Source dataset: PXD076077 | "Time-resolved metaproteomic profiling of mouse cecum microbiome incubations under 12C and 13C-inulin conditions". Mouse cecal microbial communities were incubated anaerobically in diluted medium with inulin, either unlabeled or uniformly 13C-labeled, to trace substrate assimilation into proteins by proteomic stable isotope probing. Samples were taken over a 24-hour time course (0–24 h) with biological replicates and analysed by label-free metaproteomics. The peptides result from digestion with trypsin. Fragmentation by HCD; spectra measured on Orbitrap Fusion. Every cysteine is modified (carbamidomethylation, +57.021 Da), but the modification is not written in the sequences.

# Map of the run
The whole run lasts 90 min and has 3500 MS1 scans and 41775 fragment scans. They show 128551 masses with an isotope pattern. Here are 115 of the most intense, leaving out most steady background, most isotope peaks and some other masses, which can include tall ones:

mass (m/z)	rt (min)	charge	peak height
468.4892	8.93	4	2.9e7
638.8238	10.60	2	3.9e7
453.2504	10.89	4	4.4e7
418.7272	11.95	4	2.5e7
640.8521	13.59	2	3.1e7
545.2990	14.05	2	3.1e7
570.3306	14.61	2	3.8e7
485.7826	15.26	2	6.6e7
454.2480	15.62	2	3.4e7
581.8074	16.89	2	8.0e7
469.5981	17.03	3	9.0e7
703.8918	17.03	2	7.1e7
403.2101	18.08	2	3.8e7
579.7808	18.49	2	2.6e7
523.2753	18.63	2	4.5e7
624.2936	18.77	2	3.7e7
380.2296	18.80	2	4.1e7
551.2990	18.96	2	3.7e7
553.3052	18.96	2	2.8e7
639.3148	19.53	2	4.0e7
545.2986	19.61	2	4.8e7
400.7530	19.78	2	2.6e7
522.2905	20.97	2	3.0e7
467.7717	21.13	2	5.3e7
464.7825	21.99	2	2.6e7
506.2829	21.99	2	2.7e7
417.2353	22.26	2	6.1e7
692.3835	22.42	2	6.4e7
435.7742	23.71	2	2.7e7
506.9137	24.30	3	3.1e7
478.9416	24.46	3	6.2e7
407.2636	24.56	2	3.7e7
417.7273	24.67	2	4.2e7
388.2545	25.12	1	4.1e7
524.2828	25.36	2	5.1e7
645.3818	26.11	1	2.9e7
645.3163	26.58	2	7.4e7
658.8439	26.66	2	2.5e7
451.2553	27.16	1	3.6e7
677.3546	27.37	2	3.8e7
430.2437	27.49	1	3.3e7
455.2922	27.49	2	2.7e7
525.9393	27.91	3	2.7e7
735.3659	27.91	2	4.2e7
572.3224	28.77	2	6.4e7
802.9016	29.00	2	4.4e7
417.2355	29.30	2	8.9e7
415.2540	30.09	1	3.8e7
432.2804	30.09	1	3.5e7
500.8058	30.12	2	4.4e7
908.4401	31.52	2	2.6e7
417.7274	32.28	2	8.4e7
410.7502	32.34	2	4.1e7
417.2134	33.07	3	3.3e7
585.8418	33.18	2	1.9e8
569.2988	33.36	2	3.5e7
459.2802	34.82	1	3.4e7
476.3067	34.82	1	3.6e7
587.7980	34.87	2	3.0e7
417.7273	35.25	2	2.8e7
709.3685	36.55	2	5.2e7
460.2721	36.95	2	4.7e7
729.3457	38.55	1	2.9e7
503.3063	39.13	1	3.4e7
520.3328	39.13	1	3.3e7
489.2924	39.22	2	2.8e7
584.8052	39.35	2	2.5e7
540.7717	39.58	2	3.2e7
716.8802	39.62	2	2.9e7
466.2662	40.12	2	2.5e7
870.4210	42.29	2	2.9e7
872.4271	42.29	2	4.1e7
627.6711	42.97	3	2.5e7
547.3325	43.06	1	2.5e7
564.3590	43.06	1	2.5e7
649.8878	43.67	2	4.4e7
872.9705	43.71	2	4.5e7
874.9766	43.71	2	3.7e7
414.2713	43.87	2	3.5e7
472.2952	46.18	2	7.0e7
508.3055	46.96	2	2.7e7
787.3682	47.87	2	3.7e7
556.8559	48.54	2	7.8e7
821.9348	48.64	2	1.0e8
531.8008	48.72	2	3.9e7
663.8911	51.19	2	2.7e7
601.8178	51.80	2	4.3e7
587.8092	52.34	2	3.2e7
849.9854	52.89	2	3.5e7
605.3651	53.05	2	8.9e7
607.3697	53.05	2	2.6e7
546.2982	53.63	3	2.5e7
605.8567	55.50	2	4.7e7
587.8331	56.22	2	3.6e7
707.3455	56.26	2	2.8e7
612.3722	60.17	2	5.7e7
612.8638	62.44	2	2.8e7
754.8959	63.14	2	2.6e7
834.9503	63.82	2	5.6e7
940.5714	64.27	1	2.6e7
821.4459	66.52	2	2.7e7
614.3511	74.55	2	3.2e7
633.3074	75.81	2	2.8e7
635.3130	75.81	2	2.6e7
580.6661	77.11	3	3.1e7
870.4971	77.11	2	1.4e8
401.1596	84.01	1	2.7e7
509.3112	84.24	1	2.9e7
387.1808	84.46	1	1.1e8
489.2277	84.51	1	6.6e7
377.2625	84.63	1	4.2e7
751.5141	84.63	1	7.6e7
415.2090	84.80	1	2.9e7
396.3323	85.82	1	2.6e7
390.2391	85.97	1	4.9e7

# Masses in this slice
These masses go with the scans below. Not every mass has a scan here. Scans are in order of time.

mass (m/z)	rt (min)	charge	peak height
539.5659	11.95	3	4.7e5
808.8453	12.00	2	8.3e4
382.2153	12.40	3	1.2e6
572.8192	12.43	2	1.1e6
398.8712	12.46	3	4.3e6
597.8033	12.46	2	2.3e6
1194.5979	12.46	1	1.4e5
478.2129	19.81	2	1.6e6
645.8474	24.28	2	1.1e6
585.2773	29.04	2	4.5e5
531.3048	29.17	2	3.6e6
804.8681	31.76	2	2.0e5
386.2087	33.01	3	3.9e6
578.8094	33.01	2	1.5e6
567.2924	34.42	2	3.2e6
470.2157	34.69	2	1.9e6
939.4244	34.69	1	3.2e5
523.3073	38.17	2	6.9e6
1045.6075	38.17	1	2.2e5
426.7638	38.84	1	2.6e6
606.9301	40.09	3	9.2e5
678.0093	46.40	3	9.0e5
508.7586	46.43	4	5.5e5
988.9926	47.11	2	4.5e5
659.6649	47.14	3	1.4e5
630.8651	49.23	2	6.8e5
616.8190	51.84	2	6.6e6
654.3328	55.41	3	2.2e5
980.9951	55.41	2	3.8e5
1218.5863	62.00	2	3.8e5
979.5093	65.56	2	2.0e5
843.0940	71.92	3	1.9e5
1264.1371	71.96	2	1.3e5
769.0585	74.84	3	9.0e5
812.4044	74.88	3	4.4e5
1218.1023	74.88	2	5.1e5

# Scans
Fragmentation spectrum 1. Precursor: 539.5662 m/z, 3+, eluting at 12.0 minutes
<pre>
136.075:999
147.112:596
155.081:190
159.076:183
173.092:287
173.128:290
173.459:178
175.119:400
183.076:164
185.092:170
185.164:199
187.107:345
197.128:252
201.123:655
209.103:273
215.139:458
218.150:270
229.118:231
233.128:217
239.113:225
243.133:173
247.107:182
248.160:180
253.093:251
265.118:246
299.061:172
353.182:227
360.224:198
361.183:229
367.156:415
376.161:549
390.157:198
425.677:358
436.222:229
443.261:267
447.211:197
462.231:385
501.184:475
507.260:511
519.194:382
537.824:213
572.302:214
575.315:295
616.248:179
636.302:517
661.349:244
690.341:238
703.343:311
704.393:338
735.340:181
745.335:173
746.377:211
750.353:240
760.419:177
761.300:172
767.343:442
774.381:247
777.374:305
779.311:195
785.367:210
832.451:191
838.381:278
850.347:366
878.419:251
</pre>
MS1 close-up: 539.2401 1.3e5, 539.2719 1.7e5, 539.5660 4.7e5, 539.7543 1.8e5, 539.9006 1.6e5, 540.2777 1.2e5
Putative peptide: EHHDPYAMEAAM[Oxidation]AK [0.99]
Assigned peaks:
Y immonium 136.075
y1 147.112
y2-17 201.123
y2 218.150
a2 239.113
b6^2 390.157
b7^2 425.677
y4 436.222
y5-64 443.261
b4-18 501.184
y5 507.260
b4 519.194
y6-64 572.302
b5 616.248
y6 636.302
y7-64 703.343
b6-18 761.300
y7 767.343
y8-64 774.381
b6 779.311
y8 838.381
b7 850.347

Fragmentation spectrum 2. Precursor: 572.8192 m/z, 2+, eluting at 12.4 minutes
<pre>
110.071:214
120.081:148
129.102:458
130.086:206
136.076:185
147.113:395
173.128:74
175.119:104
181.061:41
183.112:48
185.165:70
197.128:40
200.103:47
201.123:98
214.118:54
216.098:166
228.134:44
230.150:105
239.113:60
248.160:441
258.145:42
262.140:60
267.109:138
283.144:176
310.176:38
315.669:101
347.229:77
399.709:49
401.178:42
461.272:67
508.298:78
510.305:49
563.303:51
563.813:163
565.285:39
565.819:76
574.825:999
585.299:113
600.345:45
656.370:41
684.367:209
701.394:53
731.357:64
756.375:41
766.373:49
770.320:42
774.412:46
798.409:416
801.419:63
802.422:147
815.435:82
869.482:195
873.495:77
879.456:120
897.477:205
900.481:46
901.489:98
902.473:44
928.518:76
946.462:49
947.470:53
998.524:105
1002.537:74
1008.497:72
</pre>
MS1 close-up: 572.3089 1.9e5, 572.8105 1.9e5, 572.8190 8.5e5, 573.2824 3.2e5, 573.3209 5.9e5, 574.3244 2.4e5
Putative peptide: ERDIAVNVTK [0.99]
Assigned peaks:
y1-18 129.102
y1-17 130.086
y1 147.113
y2-18 230.150
y2 248.160
y3 347.229
b7^2 399.709
b3 401.178
y4 461.272
y9^2 508.298
parent-18^2 563.813
b5 585.299
a6 656.370
b6 684.367
b7 798.409
a8 869.482
b8 897.477
b9 998.524

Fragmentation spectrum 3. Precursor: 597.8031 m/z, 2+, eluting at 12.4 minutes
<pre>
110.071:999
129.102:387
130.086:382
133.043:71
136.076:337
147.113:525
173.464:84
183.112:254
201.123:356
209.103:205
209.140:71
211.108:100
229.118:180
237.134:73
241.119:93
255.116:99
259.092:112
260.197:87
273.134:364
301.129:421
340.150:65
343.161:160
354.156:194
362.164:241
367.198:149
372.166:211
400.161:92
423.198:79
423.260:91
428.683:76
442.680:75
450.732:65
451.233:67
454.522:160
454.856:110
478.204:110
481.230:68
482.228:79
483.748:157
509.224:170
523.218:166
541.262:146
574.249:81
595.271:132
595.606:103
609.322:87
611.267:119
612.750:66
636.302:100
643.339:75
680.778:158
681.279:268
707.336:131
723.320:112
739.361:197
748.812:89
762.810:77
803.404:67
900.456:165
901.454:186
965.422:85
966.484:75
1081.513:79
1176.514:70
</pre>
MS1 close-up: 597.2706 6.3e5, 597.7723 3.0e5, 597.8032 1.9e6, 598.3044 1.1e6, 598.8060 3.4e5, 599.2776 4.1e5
Putative peptide: LDNLKEDGYK [0.99]
Assigned peaks:
y1-18 129.102
y1-17 130.086
Y immonium 136.076
y1 147.113
a2 201.123
b2-18 211.108
b2 229.118
b3 343.161
y3 367.198
y4 482.228
y8^2 483.748
y9^2 541.262
y5 611.267
y6 739.361
y8 966.484
y9 1081.513
Likely co-fragmented peptide: EVEEAIDNM[Oxidation]K, 2+, precursor 597.27. Ions: y4 523.218, y5 636.302, y6 707.336, y8 965.422

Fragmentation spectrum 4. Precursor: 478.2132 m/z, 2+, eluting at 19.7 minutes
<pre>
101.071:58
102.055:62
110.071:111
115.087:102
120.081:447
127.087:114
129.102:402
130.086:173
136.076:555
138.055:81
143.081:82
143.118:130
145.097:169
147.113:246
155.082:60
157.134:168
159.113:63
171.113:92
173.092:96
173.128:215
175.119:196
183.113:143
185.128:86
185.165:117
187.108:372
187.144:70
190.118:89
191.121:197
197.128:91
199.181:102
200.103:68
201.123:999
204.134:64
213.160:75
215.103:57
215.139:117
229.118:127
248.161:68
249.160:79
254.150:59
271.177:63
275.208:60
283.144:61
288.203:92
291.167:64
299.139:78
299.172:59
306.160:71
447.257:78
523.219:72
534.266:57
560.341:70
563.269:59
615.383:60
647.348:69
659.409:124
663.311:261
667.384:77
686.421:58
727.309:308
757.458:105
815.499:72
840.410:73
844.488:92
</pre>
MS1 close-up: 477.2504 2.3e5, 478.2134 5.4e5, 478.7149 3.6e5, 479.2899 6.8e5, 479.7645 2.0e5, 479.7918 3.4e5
Putative peptide: DLGFNM[Oxidation]DK [0.90]
Assigned peaks:
F immonium 120.081
y1-18 129.102
y1-17 130.086
y1 147.113
a2 201.123
b2 229.118
y4 523.219
y6-64 663.311
y6 727.309

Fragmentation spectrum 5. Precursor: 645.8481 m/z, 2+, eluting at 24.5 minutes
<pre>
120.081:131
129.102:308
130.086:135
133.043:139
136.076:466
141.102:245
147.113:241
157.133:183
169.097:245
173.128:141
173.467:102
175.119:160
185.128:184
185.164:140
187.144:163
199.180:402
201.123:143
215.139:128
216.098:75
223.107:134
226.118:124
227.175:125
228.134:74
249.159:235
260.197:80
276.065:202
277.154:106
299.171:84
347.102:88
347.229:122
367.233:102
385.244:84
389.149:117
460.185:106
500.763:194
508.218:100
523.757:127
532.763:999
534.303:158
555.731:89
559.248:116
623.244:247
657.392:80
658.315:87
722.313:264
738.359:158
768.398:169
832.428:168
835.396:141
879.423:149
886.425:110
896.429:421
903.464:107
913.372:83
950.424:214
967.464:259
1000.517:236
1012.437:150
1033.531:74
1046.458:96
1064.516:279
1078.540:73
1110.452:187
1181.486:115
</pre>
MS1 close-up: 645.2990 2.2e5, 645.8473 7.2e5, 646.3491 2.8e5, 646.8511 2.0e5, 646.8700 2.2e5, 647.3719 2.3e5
Putative peptide: IIPAGTGM[Oxidation]PVYR [0.99]
Assigned peaks:
Y immonium 136.076
y1 175.119
a2 199.180
internal-GTG 216.098
internal-PAG 226.118
b2 227.175
y10-64^2 500.763
y10-18^2 523.757
y10^2 532.763
y4 534.303
y6 738.359
y8-64 832.428
y8 896.429
y9-64 903.464
y9 967.464
y10-64 1000.517
y10 1064.516

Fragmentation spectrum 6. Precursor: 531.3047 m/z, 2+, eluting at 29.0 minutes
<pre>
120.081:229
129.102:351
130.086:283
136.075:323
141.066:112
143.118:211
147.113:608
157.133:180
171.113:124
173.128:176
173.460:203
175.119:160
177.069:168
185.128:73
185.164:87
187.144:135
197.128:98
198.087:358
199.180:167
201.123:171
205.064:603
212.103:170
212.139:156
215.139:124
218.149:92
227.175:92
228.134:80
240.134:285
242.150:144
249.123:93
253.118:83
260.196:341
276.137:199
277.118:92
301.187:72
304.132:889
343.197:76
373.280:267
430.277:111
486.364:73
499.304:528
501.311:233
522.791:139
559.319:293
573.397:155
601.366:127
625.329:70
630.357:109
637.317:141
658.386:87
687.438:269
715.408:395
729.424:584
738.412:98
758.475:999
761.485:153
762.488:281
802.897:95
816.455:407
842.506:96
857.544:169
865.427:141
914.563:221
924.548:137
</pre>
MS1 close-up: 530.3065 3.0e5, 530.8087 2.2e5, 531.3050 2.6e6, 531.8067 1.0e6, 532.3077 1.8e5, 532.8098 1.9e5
Putative peptide: M[Oxidation]GVANSILIK [0.99]
Assigned peaks:
y1-18 129.102
y1-17 130.086
b2-64 141.066
y1 147.113
a2 177.069
b2 205.064
internal-GVA 228.134
b3-64 240.134
y2 260.196
a3 276.137
b3 304.132
y3 373.280
y4 486.364
parent-64^2 499.304
parent-17^2 522.791
y5 573.397
b7-64 625.329
y6 687.438
b8-64 738.412
y7 758.475
y8 857.544
y9 914.563

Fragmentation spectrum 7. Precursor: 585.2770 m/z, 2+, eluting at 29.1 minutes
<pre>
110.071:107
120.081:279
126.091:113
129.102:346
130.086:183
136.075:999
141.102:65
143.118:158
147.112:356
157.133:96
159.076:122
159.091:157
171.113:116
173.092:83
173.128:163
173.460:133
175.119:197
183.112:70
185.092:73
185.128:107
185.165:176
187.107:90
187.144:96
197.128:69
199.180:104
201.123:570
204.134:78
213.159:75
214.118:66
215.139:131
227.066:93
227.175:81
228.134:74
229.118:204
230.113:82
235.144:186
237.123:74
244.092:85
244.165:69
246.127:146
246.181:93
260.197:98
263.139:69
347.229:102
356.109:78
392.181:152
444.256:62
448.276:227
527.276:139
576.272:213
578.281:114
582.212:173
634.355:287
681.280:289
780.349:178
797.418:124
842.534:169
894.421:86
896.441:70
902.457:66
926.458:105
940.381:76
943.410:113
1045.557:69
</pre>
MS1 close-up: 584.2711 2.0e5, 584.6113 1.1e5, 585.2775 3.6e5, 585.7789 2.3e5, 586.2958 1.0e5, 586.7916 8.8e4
Putative peptide: QDEYWTTVK [0.99]
Assigned peaks:
y1-18 129.102
y1-17 130.086
Y immonium 136.075
y1 147.112
W immonium 159.091
b2-17 227.066
b2 244.092
y2 246.181
y3 347.229
b3-17 356.109
y4 448.276
parent-18^2 576.272
y5 634.355
y6 797.418
y7 926.458

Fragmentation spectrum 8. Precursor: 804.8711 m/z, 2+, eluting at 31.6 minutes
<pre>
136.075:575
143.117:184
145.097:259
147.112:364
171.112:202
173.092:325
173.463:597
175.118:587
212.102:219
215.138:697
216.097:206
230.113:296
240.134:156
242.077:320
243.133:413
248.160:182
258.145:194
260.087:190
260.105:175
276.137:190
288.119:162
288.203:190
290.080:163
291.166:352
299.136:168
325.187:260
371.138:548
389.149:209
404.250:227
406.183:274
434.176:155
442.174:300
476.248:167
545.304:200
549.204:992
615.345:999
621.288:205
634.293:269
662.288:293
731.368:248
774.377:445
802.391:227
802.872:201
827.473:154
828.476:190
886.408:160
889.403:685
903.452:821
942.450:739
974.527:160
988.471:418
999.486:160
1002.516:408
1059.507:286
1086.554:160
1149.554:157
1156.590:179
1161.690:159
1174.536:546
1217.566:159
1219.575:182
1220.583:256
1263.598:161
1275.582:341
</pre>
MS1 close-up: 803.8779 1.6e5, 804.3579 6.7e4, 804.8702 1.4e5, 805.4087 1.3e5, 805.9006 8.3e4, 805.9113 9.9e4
Putative peptide: EMQAM[Oxidation]VTAADQELR [0.99]
Assigned peaks:
y1 175.118
y2 288.203
b3-18 371.138
b3 389.149
b4-18 442.174
y4 545.304
y6 731.368
y8 903.452
y9 1002.516
y10 1149.554
y11-64 1156.590
y11 1220.583

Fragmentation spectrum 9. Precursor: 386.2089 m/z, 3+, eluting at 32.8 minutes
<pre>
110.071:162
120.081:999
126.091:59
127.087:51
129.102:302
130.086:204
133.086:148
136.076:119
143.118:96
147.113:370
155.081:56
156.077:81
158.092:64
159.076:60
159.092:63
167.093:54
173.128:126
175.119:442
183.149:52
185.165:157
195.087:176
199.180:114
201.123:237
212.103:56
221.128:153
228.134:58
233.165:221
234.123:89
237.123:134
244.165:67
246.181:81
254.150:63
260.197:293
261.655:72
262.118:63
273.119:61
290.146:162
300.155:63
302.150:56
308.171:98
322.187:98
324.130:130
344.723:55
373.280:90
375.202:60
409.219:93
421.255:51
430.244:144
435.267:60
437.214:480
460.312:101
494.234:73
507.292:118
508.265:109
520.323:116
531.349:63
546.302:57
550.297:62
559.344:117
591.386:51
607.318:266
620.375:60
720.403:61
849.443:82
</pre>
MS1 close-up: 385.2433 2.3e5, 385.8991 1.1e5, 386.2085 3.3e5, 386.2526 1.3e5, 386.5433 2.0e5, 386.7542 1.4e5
Putative peptide: HVADALLDFR [0.90]
Assigned peaks:
H immonium 110.071
F immonium 120.081
y1-17 158.092
y1 175.119
b4^2 212.103
internal-DAL 300.155
b3 308.171
y2 322.187
y3 437.214
b5 494.234
y4 550.297
b6 607.318
b7 720.403
y7 849.443

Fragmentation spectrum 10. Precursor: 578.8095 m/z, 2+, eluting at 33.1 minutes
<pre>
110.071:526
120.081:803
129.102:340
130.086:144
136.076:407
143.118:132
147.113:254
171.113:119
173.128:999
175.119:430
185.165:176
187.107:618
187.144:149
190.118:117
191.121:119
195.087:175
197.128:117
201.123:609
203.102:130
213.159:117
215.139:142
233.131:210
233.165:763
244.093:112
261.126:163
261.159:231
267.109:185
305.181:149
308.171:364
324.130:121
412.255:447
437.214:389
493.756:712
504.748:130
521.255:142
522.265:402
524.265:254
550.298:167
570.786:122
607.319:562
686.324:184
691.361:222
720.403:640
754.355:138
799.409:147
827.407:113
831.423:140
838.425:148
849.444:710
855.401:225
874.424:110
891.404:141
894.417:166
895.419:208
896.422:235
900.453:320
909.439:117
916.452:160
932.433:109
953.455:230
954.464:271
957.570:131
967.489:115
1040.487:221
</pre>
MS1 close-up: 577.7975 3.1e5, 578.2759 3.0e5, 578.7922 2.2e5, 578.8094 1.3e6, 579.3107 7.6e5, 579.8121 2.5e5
The same neutral mass and time as scan 9, whose b3, b6, b7, y3, y4 and y7 recur. So this is probably the same peptide, although on its own this scan gives no match.
Putative peptide: no peptide assigned

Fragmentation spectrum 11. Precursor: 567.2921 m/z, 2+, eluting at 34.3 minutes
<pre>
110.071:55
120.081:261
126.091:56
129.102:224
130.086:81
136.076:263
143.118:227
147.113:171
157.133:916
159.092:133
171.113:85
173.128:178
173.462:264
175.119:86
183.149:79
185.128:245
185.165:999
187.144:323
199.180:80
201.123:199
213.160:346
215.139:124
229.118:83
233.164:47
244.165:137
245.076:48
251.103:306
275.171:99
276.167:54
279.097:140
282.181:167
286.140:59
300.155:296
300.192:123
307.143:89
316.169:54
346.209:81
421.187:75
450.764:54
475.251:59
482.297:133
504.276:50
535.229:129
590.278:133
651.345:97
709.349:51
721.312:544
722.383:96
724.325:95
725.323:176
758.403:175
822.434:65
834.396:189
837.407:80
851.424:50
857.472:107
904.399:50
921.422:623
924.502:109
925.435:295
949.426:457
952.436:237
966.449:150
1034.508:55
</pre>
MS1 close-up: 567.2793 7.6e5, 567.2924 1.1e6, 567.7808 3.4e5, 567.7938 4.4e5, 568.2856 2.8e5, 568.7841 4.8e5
Putative peptide: VISIWNNCK [0.99]
Assigned peaks:
y1-18 129.102
y1-17 130.086
y1 147.113
W immonium 159.092
a2 185.165
b2 213.160
b3-18 282.181
b3 300.192
y2 307.143
y3 421.187
y4 535.229
y5 721.312
y6 834.396
y7-17 904.399
y7 921.422
y8 1034.508

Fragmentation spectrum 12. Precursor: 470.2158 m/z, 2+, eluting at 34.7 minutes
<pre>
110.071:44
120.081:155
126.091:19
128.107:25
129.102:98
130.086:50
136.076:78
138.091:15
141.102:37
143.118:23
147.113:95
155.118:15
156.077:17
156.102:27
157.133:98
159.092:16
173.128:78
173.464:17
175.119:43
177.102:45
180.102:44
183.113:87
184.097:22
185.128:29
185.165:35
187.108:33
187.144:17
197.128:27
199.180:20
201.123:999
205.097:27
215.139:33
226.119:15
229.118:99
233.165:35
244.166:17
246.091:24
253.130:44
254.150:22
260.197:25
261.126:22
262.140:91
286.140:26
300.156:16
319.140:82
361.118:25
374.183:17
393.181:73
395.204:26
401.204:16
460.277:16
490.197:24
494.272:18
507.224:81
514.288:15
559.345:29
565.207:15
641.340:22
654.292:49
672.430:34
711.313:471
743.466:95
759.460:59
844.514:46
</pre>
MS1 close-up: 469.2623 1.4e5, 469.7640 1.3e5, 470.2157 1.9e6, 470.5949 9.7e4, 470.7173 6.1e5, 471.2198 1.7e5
Compared with scan 4, the neutral mass is about 15.99 Da lighter. Shared peaks include that scan's b2 and y1. Shifted by that mass: that scan's y4 to 507.224, y6 to 711.313.
Putative peptide: DLGFNMDK [0.99]
Assigned peaks:
F immonium 120.081
y1-18 129.102
y1-17 130.086
y1 147.113
internal-GF-28 177.102
a2 201.123
internal-GF 205.097
b2 229.118
internal-NM 246.091
y2 262.140
b3 286.140
y5-17^2 319.140
internal-NMD 361.118
y3 393.181
y4-17 490.197
y4 507.224
y5 654.292
y6 711.313

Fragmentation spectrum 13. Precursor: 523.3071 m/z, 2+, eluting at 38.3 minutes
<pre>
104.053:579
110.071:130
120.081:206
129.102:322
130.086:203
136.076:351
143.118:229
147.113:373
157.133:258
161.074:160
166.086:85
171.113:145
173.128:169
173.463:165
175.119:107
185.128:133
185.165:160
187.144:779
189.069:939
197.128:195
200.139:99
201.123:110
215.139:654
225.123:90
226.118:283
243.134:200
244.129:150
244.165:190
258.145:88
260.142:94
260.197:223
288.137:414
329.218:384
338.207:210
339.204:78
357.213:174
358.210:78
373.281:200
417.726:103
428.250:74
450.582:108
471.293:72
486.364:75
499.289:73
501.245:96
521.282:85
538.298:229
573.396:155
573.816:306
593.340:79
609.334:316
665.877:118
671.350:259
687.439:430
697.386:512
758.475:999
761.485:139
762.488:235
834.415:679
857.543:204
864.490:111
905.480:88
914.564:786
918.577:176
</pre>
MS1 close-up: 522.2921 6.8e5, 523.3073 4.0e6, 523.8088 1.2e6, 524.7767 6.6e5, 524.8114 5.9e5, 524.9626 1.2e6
Compared with scan 6, this peptide measures about 16.00 Da lighter. The peaks in common include scan 6's y2, y3, y4, y5, y6, y7, y8 and y9. Shifted by that mass: scan 6's b2 to 189.069, b3 to 288.137.
Putative peptide: MGVANSILIK [0.99]
Assigned peaks:
M immonium 104.053
y1-18 129.102
y1-17 130.086
y1 147.113
a2 161.074
b2 189.069
a3 260.142
y2 260.197
b3 288.137
y3 373.281
internal-NSIL 428.250
y4 486.364
y5 573.396
y6 687.439
y7 758.475
y8 857.543
y9 914.564

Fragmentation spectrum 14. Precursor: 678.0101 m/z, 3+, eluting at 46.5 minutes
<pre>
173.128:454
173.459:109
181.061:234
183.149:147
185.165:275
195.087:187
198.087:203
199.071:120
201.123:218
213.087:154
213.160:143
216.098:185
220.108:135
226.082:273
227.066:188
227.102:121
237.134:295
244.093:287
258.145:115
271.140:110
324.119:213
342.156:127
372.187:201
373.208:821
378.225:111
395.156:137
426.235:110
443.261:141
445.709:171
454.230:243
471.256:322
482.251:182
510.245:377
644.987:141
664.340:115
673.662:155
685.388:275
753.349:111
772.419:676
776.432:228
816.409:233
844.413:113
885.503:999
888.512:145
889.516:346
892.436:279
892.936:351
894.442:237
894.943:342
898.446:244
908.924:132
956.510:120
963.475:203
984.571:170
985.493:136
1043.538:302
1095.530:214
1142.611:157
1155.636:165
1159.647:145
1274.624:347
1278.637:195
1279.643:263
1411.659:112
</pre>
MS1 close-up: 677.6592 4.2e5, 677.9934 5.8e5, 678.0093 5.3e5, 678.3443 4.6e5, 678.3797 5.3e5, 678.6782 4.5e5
Putative peptide: VHDVSNTHVSYLISDAFK [0.90]
Assigned peaks:
b2 237.134
b8^2 445.709
y17^3 644.987
b7 753.349
y16^2 898.446
y8 956.510
y9 1043.538
y10 1142.611
Likely co-fragmented peptide: SLGNVISPNDVIK, 2+, precursor 678.38. Ions: b2 201.123, b3 258.145, b4 372.187, b5 471.256, y6 685.388, y7 772.419, y8 885.503, y9 984.571, y11 1155.636

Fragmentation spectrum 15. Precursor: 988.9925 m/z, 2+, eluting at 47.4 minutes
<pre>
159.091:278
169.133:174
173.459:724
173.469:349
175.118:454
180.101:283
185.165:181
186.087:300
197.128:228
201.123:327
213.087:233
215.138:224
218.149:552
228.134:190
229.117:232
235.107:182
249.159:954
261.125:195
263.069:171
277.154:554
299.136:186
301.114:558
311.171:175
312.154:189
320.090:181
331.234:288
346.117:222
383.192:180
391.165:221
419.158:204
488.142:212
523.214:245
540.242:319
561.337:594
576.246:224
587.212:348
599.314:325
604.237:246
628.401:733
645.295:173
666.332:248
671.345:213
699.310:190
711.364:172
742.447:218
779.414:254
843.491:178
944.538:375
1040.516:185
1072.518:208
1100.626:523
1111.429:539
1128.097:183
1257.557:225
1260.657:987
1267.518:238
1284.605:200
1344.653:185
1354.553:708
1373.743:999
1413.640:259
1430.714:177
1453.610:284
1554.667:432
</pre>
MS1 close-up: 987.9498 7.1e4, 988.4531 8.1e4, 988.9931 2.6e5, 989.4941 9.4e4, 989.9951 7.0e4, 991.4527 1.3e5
Putative peptide: ANDM[Oxidation]GVICGVTTNPSLIAK [0.99]
Assigned peaks:
b2 186.087
y2-17 201.123
y2 218.149
internal-NPS 299.136
b3 301.114
internal-DM[Oxidation]G 320.090
y3 331.234
internal-DM[Oxidation]GV 419.158
b5-17 488.142
b6-64 540.242
a6 576.246
b6-17 587.212
b6 604.237
y6 628.401
b7-18 699.310
y7 742.447
y8 843.491
y9 944.538
y11 1100.626
y12 1260.657
y13 1373.743

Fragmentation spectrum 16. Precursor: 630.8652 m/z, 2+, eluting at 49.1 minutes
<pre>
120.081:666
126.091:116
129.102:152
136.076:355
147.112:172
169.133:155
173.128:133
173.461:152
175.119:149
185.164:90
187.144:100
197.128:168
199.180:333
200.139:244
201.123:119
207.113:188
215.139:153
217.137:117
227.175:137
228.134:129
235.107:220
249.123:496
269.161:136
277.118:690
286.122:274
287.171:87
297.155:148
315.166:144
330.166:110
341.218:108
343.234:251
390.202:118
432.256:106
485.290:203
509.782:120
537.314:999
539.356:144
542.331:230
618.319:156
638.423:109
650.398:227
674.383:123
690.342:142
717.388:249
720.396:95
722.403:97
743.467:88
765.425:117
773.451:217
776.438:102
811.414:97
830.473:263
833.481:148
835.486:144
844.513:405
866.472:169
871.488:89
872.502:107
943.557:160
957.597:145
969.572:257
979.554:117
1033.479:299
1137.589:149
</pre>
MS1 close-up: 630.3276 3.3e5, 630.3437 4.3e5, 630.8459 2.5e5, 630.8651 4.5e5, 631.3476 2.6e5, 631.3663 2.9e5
Putative peptide: GGSIILVADSGLR at M+3 [0.90]
Assigned peaks:
y1 175.119
a4 287.171
b4-18 297.155
b4 315.166
y4 432.256
y6 618.319
y7 717.388
y8 830.473
y9 943.557

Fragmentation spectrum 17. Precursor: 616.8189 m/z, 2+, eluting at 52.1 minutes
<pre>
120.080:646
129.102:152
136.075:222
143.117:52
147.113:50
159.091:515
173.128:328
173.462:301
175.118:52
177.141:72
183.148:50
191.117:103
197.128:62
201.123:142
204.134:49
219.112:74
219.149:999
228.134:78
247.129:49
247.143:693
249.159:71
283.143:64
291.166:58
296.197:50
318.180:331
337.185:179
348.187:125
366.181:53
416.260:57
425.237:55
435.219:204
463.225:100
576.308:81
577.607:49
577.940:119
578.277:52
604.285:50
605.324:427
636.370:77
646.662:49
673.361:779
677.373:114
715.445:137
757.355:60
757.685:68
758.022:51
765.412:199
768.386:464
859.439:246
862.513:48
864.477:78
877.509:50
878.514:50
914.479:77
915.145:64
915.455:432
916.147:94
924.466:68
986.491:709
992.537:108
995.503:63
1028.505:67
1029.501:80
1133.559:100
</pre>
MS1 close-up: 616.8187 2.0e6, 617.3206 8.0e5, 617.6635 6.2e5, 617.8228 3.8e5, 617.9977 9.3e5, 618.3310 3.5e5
Putative peptide: VFAFYGLSGSGK [0.99]
Assigned peaks:
F immonium 120.080
y1-18 129.102
Y immonium 136.075
y1 147.113
internal-LS-28 173.128
internal-FA-28 191.117
internal-LS 201.123
y2 204.134
internal-FA 219.112
a2 219.149
b2 247.143
y3 291.166
b3 318.180
y4 348.187
internal-FAF 366.181
y5 435.219
y7 605.324
y8 768.386
y9 915.455
b9-18 924.466
y10 986.491
b10 1029.501
y11 1133.559
Likely co-fragmented peptide: DPKPVVEVQWPLNSSR, 3+, precursor 617.66. Ions: y1 175.118, y4 463.225, y5 576.308, b6 636.370, y6 673.361, b7 765.412, y7 859.439, b8 864.477, b9 992.537

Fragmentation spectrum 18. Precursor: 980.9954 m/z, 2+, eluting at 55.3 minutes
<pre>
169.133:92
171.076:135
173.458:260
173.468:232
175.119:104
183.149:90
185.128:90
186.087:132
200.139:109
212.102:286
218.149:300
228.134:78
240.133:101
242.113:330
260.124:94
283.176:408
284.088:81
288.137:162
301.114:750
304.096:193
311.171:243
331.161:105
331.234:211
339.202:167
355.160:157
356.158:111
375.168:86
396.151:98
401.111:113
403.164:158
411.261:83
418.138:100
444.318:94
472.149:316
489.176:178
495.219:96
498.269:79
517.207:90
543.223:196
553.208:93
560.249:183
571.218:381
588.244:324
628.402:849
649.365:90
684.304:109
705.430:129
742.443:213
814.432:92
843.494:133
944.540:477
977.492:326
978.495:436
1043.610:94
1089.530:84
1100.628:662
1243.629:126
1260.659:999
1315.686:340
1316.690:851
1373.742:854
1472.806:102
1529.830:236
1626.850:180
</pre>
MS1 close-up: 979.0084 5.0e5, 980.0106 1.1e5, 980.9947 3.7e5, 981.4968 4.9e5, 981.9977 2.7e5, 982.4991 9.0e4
Compared with scan 15, this peptide measures about 15.99 Da lighter. Recurring here: scan 15's y3, y6, y7, y8, y9, y11, y12 and y13. Moved by the same mass: scan 15's b6 to 588.244.
Putative peptide: ANDMGVICGVTTNPSLIAK [0.99]
Assigned peaks:
internal-IA 185.128
b2 186.087
y2-18 200.139
internal-NP 212.102
y2 218.149
b3-17 284.088
internal-MGV 288.137
b3 301.114
internal-DMG 304.096
y3 331.234
internal-DMGV 403.164
internal-PSLI 411.261
internal-NDMG 418.138
y4 444.318
b5-17 472.149
b5 489.176
a6 560.249
b6-17 571.218
b6 588.244
y6 628.402
b7-17 684.304
y7 742.443
y8 843.494
y9 944.540
y10 1043.610
y11 1100.628
y12-17 1243.629
y12 1260.659
y13 1373.742
y14 1472.806
y15 1529.830

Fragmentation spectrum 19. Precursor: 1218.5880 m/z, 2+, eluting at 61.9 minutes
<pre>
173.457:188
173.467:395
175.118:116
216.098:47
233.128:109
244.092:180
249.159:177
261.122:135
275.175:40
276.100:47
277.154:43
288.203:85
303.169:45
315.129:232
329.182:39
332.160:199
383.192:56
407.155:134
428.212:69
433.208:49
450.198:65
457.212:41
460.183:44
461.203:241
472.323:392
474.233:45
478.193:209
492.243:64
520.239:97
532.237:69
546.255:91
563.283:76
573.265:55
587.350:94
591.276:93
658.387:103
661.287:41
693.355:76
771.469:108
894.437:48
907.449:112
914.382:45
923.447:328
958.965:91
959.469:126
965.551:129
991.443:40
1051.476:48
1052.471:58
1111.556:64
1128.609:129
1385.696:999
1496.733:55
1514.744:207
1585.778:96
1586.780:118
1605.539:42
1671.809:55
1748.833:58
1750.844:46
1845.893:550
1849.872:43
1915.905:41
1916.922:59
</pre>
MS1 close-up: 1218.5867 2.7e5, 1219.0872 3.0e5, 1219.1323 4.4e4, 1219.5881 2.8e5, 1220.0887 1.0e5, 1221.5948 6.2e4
Putative peptide: no confident match

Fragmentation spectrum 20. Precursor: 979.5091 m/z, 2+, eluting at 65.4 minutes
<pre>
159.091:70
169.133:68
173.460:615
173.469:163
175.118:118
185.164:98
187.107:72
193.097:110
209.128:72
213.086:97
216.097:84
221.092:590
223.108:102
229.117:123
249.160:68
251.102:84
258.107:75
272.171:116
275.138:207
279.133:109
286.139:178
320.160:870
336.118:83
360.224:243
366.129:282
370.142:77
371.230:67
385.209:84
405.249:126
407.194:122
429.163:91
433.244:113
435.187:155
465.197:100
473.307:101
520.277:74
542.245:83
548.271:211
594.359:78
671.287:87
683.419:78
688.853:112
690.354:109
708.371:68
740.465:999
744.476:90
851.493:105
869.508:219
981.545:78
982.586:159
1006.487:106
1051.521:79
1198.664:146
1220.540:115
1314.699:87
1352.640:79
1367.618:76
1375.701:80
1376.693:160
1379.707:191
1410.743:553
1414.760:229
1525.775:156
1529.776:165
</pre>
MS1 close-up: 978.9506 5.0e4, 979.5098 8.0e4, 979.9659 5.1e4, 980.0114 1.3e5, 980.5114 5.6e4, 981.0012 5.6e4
Putative peptide: YGVIDPDSEIEPGLINVK [0.99]
Assigned peaks:
a2 193.097
internal-DP 213.086
b2 221.092
internal-ID 229.117
b3 320.160
y3 360.224
internal-GVID 385.209
a4 405.249
internal-PDSE 429.163
b4 433.244
y4 473.307
a5 520.277
internal-PDSEI 542.245
b5 548.271
internal-PGLINV 594.359
internal-PDSEIE 671.287
y7 740.465
y8-18 851.493
y8 869.508
y9 982.586
y11 1198.664
y13 1410.743
y14 1525.775

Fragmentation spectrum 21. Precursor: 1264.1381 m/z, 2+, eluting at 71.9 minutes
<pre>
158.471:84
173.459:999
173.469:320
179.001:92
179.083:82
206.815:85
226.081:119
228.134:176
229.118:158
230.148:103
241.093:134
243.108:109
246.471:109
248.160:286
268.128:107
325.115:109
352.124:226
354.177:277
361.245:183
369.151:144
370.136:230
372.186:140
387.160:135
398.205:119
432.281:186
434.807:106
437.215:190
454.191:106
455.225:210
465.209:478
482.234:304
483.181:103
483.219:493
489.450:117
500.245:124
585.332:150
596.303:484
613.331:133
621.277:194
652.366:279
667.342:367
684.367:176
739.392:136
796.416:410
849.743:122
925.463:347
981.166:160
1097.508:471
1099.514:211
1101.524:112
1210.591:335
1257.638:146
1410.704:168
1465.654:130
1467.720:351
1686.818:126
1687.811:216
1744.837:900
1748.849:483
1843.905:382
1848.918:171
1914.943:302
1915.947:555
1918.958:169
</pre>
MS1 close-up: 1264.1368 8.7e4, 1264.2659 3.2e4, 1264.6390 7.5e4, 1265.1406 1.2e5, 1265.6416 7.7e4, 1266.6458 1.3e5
Putative peptide: QNGSLIAVGGYGSLLGDEGSGYAITK [0.99]
Assigned peaks:
b2-17 226.081
internal-AVG 228.134
y2-18 230.148
b2 243.108
y2 248.160
y3 361.245
b4-18 369.151
b4-17 370.136
internal-NGSL 372.186
b4 387.160
y4 432.281
b5-18 482.234
b5-17 483.219
b5 500.245
a6 585.332
b6-17 596.303
b6 613.331
y6 652.366
b7-17 667.342
b7 684.367
y7 739.392
y8 796.416
y9 925.463
y11 1097.508
y12 1210.591
y14 1410.704
y15 1467.720
y17 1687.811
y18 1744.837
y19 1843.905
y20 1914.943
y20 iso1 1915.947

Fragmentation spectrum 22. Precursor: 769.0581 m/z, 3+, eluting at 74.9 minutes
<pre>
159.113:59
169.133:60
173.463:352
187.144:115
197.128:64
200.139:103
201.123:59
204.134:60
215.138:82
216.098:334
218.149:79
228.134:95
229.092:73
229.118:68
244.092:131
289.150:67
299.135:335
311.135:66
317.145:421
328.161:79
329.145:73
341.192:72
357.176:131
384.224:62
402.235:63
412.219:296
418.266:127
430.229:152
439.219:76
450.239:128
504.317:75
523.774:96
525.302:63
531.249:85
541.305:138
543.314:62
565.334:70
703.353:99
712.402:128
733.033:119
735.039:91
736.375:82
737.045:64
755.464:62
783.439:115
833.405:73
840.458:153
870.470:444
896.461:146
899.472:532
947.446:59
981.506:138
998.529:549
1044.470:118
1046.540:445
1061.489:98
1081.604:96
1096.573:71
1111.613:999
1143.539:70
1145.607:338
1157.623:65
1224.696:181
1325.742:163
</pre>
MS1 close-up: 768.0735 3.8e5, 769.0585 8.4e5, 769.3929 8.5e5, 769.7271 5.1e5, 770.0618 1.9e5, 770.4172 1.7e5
Putative peptide: QDLVDYVNNVVFPVNTFHGK [0.99]
Assigned peaks:
y2 204.134
a2 216.098
b2 244.092
internal-VNN 328.161
y3 341.192
b3 357.176
internal-PVNT 412.219
b4-17 439.219
y8^2 450.239
y9^2 523.774
y6 703.353
b7 833.405
y8 899.472
b8 947.446
b9-17 1044.470
y9 1046.540
b9 1061.489
b10-17 1143.539
y10 1145.607

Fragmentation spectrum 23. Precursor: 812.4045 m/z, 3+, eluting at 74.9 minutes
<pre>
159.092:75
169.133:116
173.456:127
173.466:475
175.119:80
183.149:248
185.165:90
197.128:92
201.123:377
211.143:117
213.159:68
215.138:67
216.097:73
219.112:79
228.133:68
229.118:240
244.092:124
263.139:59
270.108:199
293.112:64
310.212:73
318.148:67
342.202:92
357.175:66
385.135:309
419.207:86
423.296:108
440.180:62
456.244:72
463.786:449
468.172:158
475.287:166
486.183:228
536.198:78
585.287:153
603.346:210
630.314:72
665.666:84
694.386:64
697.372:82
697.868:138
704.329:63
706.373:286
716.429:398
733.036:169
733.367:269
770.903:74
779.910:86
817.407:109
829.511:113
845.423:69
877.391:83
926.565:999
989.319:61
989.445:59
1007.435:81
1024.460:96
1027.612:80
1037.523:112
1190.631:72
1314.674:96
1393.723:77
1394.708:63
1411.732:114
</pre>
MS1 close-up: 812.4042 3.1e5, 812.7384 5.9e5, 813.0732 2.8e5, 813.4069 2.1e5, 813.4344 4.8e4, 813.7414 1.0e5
Putative peptide: DLLNEYEFPGDDTPIIQGSALK [0.99]
Assigned peaks:
internal-PI-28 183.149
a2 201.123
internal-PI 211.143
internal-GSA 216.097
internal-LN 228.133
b2 229.118
internal-NE 244.092
internal-PGD 270.108
internal-EY 293.112
b3 342.202
internal-LNE 357.175
internal-PGDD 385.135
internal-YEF 440.180
b4 456.244
y9^2 463.786
y5 475.287
internal-PGDDT 486.183
internal-NEYE 536.198
b5 585.287
y6 603.346
y14-18^2 697.372
y14-18^2 iso1 697.868
y14^2 706.373
y7 716.429
y15-18^2 770.903
y15^2 779.910
y8 829.511
b7 877.391
y9 926.565
b8-17 1007.435
b8 1024.460
y10 1027.612
y14-18 1393.723
y14-17 1394.708
y14 1411.732

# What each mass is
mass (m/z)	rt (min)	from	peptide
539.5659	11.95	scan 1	EHHDPYAMEAAM[Oxidation]AK
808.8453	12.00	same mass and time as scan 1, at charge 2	EHHDPYAMEAAM[Oxidation]AK
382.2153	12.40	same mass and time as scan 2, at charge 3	ERDIAVNVTK
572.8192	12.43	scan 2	ERDIAVNVTK
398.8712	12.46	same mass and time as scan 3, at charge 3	LDNLKEDGYK
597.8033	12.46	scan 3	LDNLKEDGYK
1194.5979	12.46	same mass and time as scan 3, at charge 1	LDNLKEDGYK
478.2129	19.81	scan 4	DLGFNM[Oxidation]DK
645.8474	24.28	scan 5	IIPAGTGM[Oxidation]PVYR
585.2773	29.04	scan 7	QDEYWTTVK
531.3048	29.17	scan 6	M[Oxidation]GVANSILIK
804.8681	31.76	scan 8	EMQAM[Oxidation]VTAADQELR
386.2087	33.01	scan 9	HVADALLDFR
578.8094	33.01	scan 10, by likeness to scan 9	HVADALLDFR
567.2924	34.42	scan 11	VISIWNNCK
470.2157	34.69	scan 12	DLGFNMDK
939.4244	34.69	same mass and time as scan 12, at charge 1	DLGFNMDK
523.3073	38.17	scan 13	MGVANSILIK
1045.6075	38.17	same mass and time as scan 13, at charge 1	MGVANSILIK
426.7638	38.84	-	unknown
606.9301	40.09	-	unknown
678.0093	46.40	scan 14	VHDVSNTHVSYLISDAFK
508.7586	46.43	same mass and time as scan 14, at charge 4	VHDVSNTHVSYLISDAFK
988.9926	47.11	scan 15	ANDM[Oxidation]GVICGVTTNPSLIAK
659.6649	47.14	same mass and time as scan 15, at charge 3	ANDM[Oxidation]GVICGVTTNPSLIAK
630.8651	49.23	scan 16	GGSIILVADSGLR at M+3
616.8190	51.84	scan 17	VFAFYGLSGSGK
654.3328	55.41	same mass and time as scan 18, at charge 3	ANDMGVICGVTTNPSLIAK
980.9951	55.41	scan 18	ANDMGVICGVTTNPSLIAK
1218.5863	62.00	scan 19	unknown
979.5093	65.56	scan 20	YGVIDPDSEIEPGLINVK
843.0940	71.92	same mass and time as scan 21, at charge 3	QNGSLIAVGGYGSLLGDEGSGYAITK
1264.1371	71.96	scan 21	QNGSLIAVGGYGSLLGDEGSGYAITK
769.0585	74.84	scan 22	QDLVDYVNNVVFPVNTFHGK
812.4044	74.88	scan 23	DLLNEYEFPGDDTPIIQGSALK
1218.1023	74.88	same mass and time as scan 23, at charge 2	DLLNEYEFPGDDTPIIQGSALK